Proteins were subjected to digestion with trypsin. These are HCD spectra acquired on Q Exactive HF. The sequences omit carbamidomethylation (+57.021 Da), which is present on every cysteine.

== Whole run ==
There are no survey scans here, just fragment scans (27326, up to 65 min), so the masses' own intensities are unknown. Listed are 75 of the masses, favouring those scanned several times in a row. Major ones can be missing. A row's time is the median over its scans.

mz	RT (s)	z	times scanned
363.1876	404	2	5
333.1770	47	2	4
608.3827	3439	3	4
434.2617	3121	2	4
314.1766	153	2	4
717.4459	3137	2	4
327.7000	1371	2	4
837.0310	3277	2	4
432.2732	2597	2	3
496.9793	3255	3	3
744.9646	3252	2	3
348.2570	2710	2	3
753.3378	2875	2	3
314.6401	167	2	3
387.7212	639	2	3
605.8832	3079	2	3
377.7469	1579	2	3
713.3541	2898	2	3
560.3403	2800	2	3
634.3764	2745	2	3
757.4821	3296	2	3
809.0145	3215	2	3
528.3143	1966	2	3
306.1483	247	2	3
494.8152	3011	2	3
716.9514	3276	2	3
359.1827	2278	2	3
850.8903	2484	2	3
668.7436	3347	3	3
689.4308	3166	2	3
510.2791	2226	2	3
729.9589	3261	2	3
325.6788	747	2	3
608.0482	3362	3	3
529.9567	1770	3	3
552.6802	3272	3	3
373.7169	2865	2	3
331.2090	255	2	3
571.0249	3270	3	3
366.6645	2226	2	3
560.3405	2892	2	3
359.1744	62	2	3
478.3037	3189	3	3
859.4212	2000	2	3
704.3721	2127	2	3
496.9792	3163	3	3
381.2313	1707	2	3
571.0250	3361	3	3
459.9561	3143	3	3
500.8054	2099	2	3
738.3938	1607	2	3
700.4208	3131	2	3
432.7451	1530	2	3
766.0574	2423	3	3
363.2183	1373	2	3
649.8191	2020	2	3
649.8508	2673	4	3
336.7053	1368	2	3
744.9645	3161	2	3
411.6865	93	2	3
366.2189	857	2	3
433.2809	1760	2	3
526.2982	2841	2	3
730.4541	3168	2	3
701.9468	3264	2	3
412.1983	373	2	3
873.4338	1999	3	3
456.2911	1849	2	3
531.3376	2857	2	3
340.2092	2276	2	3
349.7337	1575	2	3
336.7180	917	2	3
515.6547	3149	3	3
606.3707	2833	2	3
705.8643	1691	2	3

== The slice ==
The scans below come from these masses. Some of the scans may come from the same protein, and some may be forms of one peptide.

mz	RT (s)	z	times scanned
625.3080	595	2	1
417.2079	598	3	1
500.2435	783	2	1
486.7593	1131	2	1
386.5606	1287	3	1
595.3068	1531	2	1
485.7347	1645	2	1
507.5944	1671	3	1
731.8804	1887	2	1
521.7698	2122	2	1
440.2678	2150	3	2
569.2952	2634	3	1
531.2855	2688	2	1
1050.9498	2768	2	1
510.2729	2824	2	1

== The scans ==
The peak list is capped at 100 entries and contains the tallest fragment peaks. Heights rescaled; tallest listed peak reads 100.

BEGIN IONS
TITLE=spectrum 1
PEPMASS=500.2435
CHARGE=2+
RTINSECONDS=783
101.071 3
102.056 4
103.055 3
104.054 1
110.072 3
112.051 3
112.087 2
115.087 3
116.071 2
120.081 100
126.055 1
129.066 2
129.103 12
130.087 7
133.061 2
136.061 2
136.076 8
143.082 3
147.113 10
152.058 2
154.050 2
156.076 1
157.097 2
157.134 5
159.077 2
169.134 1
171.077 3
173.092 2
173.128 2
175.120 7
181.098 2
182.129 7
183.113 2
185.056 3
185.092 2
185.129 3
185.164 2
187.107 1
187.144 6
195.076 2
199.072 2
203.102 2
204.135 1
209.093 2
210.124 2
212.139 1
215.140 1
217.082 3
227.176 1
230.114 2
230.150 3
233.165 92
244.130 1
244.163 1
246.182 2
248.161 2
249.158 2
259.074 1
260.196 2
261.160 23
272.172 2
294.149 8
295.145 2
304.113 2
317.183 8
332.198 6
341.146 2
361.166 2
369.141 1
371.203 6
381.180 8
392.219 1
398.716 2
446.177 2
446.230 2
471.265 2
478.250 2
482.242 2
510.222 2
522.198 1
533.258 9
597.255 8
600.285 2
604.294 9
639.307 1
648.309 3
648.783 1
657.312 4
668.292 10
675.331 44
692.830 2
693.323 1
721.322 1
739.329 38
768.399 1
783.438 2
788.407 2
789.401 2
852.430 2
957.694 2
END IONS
First choice: FIAASESM[+15.9949]K, probability 0.99
Annotated peaks:
mz,ion
102.056,Imm-E
104.054,Imm-M
115.087,int AA-CO
120.081,Imm-F
129.103,y1-H2O
130.087,y1-NH3
143.082,int AA
147.113,y1
157.134,int IA-CO
159.077,int AS
185.129,int IA
199.072,int SE-H2O
217.082,int SE
230.114,int AAS
230.150,y2-CH4SO
233.165,a2
261.160,b2
294.149,y2
304.113,int SES
317.183,y3-CH4SO
332.198,b3
361.166,y7-H2O++
381.180,y3
510.222,y4
533.258,y5-CH4SO
597.255,y5
604.294,y6-CH4SO
668.292,y6
675.331,y7-CH4SO
721.322,y7-H2O
739.329,y7

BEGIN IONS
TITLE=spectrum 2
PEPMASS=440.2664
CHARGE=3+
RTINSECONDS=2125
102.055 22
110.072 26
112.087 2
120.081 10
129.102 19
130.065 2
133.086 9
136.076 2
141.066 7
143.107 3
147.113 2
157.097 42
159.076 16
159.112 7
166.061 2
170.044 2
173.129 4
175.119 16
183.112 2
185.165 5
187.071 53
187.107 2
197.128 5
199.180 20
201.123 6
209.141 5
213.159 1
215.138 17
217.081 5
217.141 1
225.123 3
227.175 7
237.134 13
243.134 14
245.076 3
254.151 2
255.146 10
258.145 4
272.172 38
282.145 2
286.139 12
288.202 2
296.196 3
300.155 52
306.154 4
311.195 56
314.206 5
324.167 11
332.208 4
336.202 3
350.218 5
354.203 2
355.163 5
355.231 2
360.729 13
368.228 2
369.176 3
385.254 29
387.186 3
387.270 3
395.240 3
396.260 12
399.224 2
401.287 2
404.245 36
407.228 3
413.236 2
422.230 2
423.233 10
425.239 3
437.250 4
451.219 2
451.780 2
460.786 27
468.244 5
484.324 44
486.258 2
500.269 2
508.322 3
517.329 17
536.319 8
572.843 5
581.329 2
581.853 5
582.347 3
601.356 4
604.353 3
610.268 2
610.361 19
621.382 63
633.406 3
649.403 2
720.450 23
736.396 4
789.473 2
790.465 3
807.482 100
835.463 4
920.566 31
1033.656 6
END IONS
First choice: VGELISVHVIPR, probability 0.99
Annotated peaks:
mz,ion
102.055,Imm-E
110.072,Imm-H
112.087,Imm-R-NH3
129.102,a2
157.097,b2
159.076,int GE-CO
159.112,int SV-CO
173.129,int IS-CO
175.119,y1
183.112,int IS-H2O
185.165,int VI-CO
187.071,int GE
187.107,int SV
199.180,int LI-CO
201.123,int IS
209.141,int VH-CO
213.159,int VI
215.138,int EL-CO
225.123,int EL-H2O
227.175,int LI
237.134,int VH
243.134,int EL
255.146,y2-NH3
258.145,a3
272.172,y2
282.145,int GEL-H2O
286.139,b3
296.196,int LIS-H2O
300.155,int GEL
306.154,int SVH-H2O
311.195,y5++
314.206,int LIS
324.167,int SVH
336.202,int VHV
350.218,int HVI
360.729,y6++
368.228,y3-NH3
385.254,y3
395.240,y7-H2O++
399.224,b4
404.245,y7++
413.236,int GELI
423.233,int SVHV
437.250,int ISVH
451.780,y8-H2O++
460.786,y8++
484.324,y4
508.322,y9-H2O++
517.329,y9++
572.843,b11++
581.329,b6-H2O
581.853,y10++
601.356,y11-H2O++
604.353,y5-NH3
610.361,y11++
621.382,y5
720.450,y6
789.473,y7-H2O
807.482,y7
835.463,b8
920.566,y8
1033.656,y9

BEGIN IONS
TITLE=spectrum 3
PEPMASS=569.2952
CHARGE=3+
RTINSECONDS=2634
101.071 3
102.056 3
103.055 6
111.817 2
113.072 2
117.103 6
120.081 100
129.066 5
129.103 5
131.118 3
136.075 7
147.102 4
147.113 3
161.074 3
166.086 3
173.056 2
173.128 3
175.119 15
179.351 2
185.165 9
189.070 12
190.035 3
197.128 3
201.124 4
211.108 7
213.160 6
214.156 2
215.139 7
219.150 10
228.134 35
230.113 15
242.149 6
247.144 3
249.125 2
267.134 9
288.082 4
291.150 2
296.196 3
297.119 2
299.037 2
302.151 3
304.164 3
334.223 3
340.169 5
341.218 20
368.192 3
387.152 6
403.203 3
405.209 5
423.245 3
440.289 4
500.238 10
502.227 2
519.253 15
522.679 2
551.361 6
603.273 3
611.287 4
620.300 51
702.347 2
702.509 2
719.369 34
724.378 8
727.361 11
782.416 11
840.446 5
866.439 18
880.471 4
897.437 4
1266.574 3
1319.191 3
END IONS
First choice: VQIVGDDLFVTNTER, probability 0.99
Annotated peaks:
mz,ion
101.071,Imm-Q
102.056,Imm-E
120.081,Imm-F
173.056,int GD
173.128,int VT-CO
175.119,y1
185.165,int IV-CO
201.124,int VT
211.108,b2-NH3
213.160,int IV
214.156,int QI-CO
219.150,int FV-CO
228.134,b2
242.149,int QI
247.144,int FV
288.082,int GDD
304.164,y2
341.218,b3
387.152,int VGDD
405.209,y3
440.289,b4
502.227,y4-NH3
519.253,y4
603.273,y5-NH3
620.300,y5
702.347,y6-NH3
719.369,y6
727.361,b7
840.446,b8
866.439,y7

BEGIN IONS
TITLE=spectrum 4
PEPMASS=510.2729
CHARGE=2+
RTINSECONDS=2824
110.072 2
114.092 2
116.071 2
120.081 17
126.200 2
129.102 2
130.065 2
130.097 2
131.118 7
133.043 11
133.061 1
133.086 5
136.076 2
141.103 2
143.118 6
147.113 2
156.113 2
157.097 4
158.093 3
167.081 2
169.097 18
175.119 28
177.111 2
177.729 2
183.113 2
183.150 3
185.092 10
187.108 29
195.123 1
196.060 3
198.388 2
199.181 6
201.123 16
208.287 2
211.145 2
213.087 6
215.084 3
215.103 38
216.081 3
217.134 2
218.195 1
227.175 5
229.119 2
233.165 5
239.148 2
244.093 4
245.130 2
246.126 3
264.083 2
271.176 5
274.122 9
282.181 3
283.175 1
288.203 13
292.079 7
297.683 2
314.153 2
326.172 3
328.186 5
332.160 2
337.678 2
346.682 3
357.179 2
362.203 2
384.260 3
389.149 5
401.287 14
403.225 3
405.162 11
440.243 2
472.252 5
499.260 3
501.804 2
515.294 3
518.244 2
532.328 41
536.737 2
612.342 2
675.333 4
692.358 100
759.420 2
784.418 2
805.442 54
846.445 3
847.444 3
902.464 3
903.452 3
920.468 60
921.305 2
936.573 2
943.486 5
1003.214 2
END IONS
First choice: VDICMLLR, probability 0.99
Annotated peaks:
mz,ion
133.043,Imm-C(cam)
158.093,y1-NH3
175.119,y1
187.108,a2
199.181,int LL-CO
201.123,int DI-CO
215.103,b2
227.175,int LL
229.119,int DI
245.130,int ML
246.126,int IC-CO
264.083,int CM-CO
271.176,y2-NH3
274.122,int IC
288.203,y2
292.079,int CM
328.186,b3
346.682,y5++
384.260,y3-NH3
389.149,int DIC
401.287,y3
403.225,y6++
405.162,int ICM
518.244,int ICML
532.328,y4
675.333,y5-NH3
692.358,y5
805.442,y6
902.464,y7-H2O
920.468,y7

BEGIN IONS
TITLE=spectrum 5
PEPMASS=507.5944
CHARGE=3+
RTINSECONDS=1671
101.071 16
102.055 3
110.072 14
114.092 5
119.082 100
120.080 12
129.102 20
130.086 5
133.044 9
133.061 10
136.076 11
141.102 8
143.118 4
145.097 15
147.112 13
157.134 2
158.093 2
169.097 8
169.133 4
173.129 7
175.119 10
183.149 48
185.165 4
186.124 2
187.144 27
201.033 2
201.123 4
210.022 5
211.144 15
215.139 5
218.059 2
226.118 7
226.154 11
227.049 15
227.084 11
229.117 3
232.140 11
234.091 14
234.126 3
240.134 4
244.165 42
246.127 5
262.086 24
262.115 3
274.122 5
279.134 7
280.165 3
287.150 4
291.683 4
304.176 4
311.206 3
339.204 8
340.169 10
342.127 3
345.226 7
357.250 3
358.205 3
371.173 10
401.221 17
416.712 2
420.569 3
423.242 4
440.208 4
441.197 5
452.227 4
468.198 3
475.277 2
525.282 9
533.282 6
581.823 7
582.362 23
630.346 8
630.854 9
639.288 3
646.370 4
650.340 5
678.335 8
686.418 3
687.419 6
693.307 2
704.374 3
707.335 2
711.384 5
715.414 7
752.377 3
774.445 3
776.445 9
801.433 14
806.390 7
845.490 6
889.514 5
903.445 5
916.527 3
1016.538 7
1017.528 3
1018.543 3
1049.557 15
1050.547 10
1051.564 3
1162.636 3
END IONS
First choice: TCPICLGHPGALPK, probability 0.99
Annotated peaks:
mz,ion
110.072,Imm-H
129.102,y1-H2O
130.086,y1-NH3
133.044,Imm-C(cam)
147.112,y1
226.118,int PGA
226.154,y2-H2O
234.091,a2
244.165,y2
262.086,b2
291.683,y6++
339.204,int PGAL
357.250,y3
371.173,int CPI
420.569,y12+++
468.198,int CLGH
525.282,y10++
581.823,y11++
582.362,y6
630.346,y12++
630.854,y12++ iso1
678.335,int PICLGH
776.445,y8
889.514,y9
1049.557,y10
1162.636,y11

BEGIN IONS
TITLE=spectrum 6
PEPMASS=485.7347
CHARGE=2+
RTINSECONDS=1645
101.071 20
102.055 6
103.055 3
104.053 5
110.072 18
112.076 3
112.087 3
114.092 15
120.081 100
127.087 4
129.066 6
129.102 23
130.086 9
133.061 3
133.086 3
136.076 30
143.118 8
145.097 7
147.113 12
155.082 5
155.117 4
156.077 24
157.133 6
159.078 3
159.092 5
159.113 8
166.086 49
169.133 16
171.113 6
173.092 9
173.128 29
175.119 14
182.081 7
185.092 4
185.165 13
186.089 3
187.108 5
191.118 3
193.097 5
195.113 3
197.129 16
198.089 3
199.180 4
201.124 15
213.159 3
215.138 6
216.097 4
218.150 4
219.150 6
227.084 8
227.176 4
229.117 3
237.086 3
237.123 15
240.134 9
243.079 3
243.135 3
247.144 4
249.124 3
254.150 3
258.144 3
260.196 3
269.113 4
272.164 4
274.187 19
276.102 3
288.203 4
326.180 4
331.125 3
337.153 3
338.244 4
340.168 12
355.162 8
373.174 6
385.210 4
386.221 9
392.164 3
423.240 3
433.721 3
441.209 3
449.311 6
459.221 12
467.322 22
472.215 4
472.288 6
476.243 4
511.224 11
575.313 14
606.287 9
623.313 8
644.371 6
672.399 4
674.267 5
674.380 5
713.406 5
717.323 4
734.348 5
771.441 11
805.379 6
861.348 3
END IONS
First choice: KSQDFQAF, probability 0.95
Annotated peaks:
mz,ion
101.071,Imm-Q
120.081,Imm-F
166.086,y1
237.123,y2
326.180,b3-H2O
331.125,int SQD
441.209,b4-H2O
459.221,b4
606.287,b5
717.323,b6-NH3
734.348,b6
805.379,b7

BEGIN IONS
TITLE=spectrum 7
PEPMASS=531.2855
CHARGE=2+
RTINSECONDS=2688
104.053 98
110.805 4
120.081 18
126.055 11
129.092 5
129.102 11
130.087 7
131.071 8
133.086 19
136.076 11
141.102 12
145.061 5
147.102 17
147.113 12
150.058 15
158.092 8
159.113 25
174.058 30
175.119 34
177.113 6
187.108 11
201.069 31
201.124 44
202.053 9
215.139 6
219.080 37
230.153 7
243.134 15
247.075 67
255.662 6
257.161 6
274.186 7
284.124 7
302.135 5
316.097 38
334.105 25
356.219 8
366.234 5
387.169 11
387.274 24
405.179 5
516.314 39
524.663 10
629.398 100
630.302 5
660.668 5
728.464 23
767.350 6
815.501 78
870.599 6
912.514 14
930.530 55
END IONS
First choice: MDSVLELVR, probability 0.99
Annotated peaks:
mz,ion
104.053,Imm-M
158.092,y1-NH3
159.113,int SV-CO
175.119,y1
187.108,int SV
215.139,int LE-CO
219.080,a2
243.134,int LE
247.075,b2
257.161,y2-NH3
274.186,y2
284.124,int DSV-H2O
302.135,int DSV
316.097,b3-H2O
334.105,b3
356.219,y6-NH3++
387.274,y3
516.314,y4
629.398,y5
728.464,y6
815.501,y7
912.514,y8-H2O
930.530,y8

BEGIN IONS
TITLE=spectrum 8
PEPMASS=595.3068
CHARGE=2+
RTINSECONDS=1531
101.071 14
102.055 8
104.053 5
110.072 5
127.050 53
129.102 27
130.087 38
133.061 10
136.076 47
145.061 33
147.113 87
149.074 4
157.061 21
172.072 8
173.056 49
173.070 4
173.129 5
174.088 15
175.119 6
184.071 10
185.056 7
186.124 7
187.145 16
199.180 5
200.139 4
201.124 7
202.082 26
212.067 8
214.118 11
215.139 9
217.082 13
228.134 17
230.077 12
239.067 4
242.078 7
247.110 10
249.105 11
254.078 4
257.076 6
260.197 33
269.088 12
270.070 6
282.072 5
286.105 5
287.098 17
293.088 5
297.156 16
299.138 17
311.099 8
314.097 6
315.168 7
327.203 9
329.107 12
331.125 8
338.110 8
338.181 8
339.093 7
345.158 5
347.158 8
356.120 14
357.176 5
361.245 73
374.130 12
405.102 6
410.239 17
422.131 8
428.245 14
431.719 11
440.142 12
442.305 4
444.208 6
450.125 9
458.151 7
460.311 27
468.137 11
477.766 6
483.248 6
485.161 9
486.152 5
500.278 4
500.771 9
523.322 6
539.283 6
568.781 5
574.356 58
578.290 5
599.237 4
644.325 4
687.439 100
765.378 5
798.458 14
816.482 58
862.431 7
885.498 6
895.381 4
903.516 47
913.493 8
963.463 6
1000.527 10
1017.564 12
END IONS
First choice: GDNSELNVTIK, probability 0.99
Annotated peaks:
mz,ion
102.055,Imm-E
129.102,y1-H2O
130.087,y1-NH3
145.061,a2
147.113,y1
173.056,b2
173.129,int VT-CO
174.088,int NS-CO
184.071,int NS-H2O
186.124,int NV-CO
187.145,int TI-CO
200.139,int LN-CO
201.124,int VT
202.082,int NS
214.118,int NV
215.139,int TI
217.082,int SE
228.134,int LN
230.077,int DN
260.197,y2
269.088,b3-H2O
270.070,b3-NH3
287.098,b3
297.156,int NVT-H2O
315.168,int NVT
327.203,int LNV
331.125,int NSE
356.120,b4-H2O
357.176,int ELN
361.245,y3
374.130,b4
442.305,y4-H2O
444.208,int NSEL
460.311,y4
485.161,b5-H2O
500.278,y9-H2O++
500.771,y9-NH3++
574.356,y5
599.237,b6-NH3
687.439,y6
816.482,y7
885.498,y8-H2O
903.516,y8
1000.527,y9-NH3
1017.564,y9

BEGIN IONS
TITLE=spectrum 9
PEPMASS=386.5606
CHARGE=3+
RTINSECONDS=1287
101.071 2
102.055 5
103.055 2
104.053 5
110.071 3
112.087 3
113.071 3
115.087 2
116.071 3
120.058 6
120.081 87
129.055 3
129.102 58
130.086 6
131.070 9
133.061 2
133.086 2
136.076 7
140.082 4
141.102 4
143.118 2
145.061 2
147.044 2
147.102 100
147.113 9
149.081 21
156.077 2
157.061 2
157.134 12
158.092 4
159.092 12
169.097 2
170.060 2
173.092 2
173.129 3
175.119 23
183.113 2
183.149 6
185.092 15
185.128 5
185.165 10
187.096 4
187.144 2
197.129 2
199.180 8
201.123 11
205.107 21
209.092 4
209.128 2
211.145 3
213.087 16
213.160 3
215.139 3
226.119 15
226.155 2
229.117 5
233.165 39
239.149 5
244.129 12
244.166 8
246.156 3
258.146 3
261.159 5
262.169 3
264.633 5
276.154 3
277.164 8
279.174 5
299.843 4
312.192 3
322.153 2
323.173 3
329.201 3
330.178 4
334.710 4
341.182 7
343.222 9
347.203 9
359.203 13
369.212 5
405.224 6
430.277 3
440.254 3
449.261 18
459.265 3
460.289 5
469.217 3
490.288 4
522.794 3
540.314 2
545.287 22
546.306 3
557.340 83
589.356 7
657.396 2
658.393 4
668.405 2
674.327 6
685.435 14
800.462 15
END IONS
First choice: IFPDKPITAR, probability 0.99
Annotated peaks:
mz,ion
112.087,Imm-R-NH3
120.081,Imm-F
158.092,y1-NH3
175.119,y1
233.165,a2
246.156,y2
261.159,b2
279.174,y5++
299.843,y8+++
312.192,int PIT
330.178,y3-NH3
334.710,y6-NH3++
341.182,b6-NH3++
343.222,y6++
347.203,y3
440.254,y8-H2O++
449.261,y8++
460.289,y4
522.794,y9++
540.314,y5-NH3
557.340,y5
668.405,y6-NH3
685.435,y6
800.462,y7

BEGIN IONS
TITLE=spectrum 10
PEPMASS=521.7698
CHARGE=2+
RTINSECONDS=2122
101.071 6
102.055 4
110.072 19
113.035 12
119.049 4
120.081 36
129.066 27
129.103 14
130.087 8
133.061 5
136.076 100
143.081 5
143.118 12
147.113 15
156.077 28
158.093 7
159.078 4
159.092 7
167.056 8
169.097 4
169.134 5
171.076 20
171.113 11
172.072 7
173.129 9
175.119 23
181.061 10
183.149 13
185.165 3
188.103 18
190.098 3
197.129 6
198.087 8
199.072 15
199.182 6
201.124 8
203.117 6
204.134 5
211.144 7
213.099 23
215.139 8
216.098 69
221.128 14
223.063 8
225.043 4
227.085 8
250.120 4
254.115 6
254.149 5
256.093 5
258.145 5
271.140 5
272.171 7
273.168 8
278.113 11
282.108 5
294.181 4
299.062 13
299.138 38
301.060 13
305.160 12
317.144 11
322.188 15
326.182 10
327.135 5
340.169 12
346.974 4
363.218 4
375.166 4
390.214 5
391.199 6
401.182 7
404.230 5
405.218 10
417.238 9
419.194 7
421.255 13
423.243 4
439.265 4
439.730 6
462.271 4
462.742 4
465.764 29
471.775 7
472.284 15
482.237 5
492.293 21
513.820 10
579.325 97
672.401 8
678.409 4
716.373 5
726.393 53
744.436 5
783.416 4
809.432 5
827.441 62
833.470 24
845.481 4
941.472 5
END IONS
First choice: TNTFSAVFR, probability 0.99
Annotated peaks:
mz,ion
120.081,Imm-F
143.118,int AV-CO
158.093,y1-NH3
159.078,int SA
171.113,int AV
175.119,y1
188.103,a2
198.087,b2-H2O
199.072,b2-NH3
216.098,b2
258.145,int SAV
299.138,b3-H2O
305.160,y2-NH3
317.144,b3
322.188,y2
404.230,y3-NH3
405.218,y7-H2O++
421.255,y3
492.293,y4
579.325,y5
726.393,y6
809.432,y7-H2O
827.441,y7

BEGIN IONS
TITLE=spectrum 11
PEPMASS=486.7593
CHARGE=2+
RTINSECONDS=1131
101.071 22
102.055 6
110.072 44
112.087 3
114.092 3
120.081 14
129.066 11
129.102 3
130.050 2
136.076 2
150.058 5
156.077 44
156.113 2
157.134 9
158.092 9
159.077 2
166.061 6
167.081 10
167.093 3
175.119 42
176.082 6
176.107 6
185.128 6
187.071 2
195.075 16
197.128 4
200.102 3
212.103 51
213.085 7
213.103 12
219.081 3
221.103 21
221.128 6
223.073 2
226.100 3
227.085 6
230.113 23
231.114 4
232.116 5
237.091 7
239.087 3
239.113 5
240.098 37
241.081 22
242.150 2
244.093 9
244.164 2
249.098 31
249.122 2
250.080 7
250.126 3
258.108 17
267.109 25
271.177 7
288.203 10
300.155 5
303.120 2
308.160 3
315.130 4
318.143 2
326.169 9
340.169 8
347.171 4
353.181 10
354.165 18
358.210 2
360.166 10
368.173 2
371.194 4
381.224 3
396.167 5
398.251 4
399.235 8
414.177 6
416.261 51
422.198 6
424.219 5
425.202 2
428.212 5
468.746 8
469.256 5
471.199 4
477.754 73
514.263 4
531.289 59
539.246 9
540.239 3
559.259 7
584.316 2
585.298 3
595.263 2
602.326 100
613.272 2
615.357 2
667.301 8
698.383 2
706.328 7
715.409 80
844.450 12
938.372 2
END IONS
First choice: QELADQIR, probability 0.99
Annotated peaks:
mz,ion
101.071,a1
102.055,Imm-E
112.087,Imm-R-NH3
157.134,int LA-CO
158.092,y1-NH3
159.077,int AD-CO
175.119,y1
185.128,int LA
187.071,int AD
230.113,a2
240.098,b2-H2O
241.081,b2-NH3
242.150,int QI
244.093,int DQ
258.108,b2
271.177,y2-NH3
288.203,y2
300.155,int LAD
315.130,int ADQ
353.181,b3-H2O
354.165,b3-NH3
358.210,y6++
371.194,b3
398.251,y3-H2O
399.235,y3-NH3
416.261,y3
424.219,b4-H2O
425.202,b4-NH3
428.212,int LADQ
477.754,parent-H2O++
514.263,y4-NH3
531.289,y4
539.246,b5-H2O
584.316,y5-H2O
585.298,y5-NH3
602.326,y5
667.301,b6-H2O
698.383,y6-NH3
715.409,y6
844.450,y7

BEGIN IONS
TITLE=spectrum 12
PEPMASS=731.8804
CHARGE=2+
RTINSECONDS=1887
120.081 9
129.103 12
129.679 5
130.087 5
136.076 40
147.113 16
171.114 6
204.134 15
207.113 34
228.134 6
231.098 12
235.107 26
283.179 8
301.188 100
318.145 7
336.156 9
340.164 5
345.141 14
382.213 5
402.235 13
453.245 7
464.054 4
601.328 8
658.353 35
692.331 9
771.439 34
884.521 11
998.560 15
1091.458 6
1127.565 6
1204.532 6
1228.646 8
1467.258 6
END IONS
First choice: AYTENLLGGAATPGK, probability 0.99
Annotated peaks:
mz,ion
129.103,y1-H2O
130.087,y1-NH3
136.076,Imm-Y
147.113,y1
171.114,int LG
204.134,y2
207.113,a2
228.134,int NL
231.098,int TE
235.107,b2
283.179,y3-H2O
301.188,y3
318.145,b3-H2O
336.156,b3
345.141,int TEN
402.235,y4
601.328,y7
658.353,y8
692.331,b6
771.439,y9
884.521,y10
998.560,y11
1228.646,y13

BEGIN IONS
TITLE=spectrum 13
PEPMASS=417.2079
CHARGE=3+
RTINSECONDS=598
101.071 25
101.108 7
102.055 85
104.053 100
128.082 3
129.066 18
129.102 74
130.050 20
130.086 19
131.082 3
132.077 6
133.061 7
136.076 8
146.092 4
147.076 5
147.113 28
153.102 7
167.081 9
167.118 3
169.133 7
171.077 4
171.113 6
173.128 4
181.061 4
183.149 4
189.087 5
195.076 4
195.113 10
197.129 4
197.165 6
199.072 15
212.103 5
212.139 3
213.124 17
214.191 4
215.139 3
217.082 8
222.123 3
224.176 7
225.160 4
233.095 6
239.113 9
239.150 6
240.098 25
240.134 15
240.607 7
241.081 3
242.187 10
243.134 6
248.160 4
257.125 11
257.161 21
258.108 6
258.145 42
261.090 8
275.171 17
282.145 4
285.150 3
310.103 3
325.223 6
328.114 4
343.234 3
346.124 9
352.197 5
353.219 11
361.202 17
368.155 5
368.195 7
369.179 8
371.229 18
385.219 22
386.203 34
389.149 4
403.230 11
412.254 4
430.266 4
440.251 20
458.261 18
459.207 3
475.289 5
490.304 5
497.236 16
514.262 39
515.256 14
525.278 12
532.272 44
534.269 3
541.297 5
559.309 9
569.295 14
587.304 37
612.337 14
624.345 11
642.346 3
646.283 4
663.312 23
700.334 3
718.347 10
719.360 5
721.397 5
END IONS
First choice: KLESEMEQQK, probability 0.99
Annotated peaks:
mz,ion
101.071,Imm-Q
101.108,a1
102.055,Imm-E
104.053,Imm-M
129.102,y1-H2O
130.086,y1-NH3
147.113,y1
189.087,int ES-CO
199.072,int ES-H2O
214.191,a2
215.139,int LE-CO
217.082,int ES
224.176,b2-H2O
225.160,b2-NH3
233.095,int EM-CO
240.098,int EQ-H2O
242.187,b2
243.134,int LE
257.125,int QQ
257.161,y2-H2O
258.108,int EQ
258.145,y2-NH3
261.090,int EM
275.171,y2
285.150,b5-H2O++
328.114,int ESE-H2O
343.234,a3
346.124,int ESE
353.219,b3-H2O
371.229,b3
385.219,y3-H2O
386.203,y3-NH3
389.149,int MEQ
403.230,y3
430.266,a4
440.251,b4-H2O
458.261,b4
459.207,int LESE
514.262,y4-H2O
532.272,y4
559.309,a5
569.295,b5-H2O
587.304,b5
646.283,y5-NH3
663.312,y5
700.334,b6-H2O
718.347,b6

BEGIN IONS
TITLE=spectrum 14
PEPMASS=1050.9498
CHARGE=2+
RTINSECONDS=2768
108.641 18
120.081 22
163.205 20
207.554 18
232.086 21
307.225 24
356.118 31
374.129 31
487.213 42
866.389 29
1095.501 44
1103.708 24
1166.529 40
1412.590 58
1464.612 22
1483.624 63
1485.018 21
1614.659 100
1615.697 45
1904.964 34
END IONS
First choice: DGSNIMADMATQCFAGNAAR, probability 0.90
Annotated peaks:
mz,ion
120.081,Imm-F
356.118,b4-H2O
374.129,b4
487.213,b5
866.389,y8
1095.501,y10
1166.529,y11
1412.590,y13
1483.624,y14
1614.659,y15

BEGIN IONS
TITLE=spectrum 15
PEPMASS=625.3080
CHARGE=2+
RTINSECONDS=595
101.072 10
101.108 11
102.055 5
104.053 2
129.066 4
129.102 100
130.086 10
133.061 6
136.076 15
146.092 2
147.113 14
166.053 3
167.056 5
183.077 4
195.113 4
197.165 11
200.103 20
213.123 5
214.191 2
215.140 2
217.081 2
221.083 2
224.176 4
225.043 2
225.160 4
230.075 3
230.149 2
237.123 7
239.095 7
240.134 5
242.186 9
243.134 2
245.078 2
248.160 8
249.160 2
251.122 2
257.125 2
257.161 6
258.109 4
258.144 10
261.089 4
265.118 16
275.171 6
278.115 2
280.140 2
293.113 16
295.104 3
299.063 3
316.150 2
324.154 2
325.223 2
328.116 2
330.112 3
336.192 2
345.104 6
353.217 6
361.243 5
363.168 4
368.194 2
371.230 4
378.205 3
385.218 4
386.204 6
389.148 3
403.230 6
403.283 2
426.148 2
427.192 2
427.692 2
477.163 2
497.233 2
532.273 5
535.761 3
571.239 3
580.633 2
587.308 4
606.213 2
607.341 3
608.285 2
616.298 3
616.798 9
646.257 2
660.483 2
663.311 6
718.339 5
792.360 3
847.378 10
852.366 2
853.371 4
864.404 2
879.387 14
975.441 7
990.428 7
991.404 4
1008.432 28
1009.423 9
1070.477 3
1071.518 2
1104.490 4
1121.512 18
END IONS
The same neutral mass as scan 13, at another charge and at about the same time. Recurring here: scan 13's b3, b5, b6, y1, y2, y3, y4 and y5.
First choice: KLESEMEQQK, probability 0.99
Annotated peaks:
mz,ion
101.072,Imm-Q
101.108,a1
102.055,Imm-E
104.053,Imm-M
129.102,y1-H2O
130.086,y1-NH3
147.113,y1
214.191,a2
224.176,b2-H2O
225.160,b2-NH3
242.186,b2
257.161,y2-H2O
258.144,y2-NH3
275.171,y2
353.217,b3-H2O
371.230,b3
385.218,y3-H2O
386.204,y3-NH3
389.148,int MEQ
403.230,y3
477.163,int ESEM
532.273,y4
587.308,b5
616.298,parent-H2O++
616.798,parent-NH3++
663.311,y5
718.339,b6
792.360,y6
847.378,b7
879.387,y7
975.441,b8
990.428,y8-H2O
991.404,y8-NH3
1008.432,y8
1104.490,y9-NH3
1121.512,y9

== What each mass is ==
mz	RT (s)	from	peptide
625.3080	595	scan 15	KLESEMEQQK
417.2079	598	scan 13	KLESEMEQQK
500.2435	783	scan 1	FIAASESM[+15.9949]K
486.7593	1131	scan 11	QELADQIR
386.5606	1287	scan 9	IFPDKPITAR
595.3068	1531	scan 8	GDNSELNVTIK
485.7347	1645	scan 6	KSQDFQAF
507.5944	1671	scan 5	TCPICLGHPGALPK
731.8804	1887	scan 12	AYTENLLGGAATPGK
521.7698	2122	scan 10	TNTFSAVFR
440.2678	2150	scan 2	VGELISVHVIPR
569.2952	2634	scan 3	VQIVGDDLFVTNTER
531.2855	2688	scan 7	MDSVLELVR
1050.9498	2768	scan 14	DGSNIMADMATQCFAGNAAR
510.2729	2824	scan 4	VDICMLLR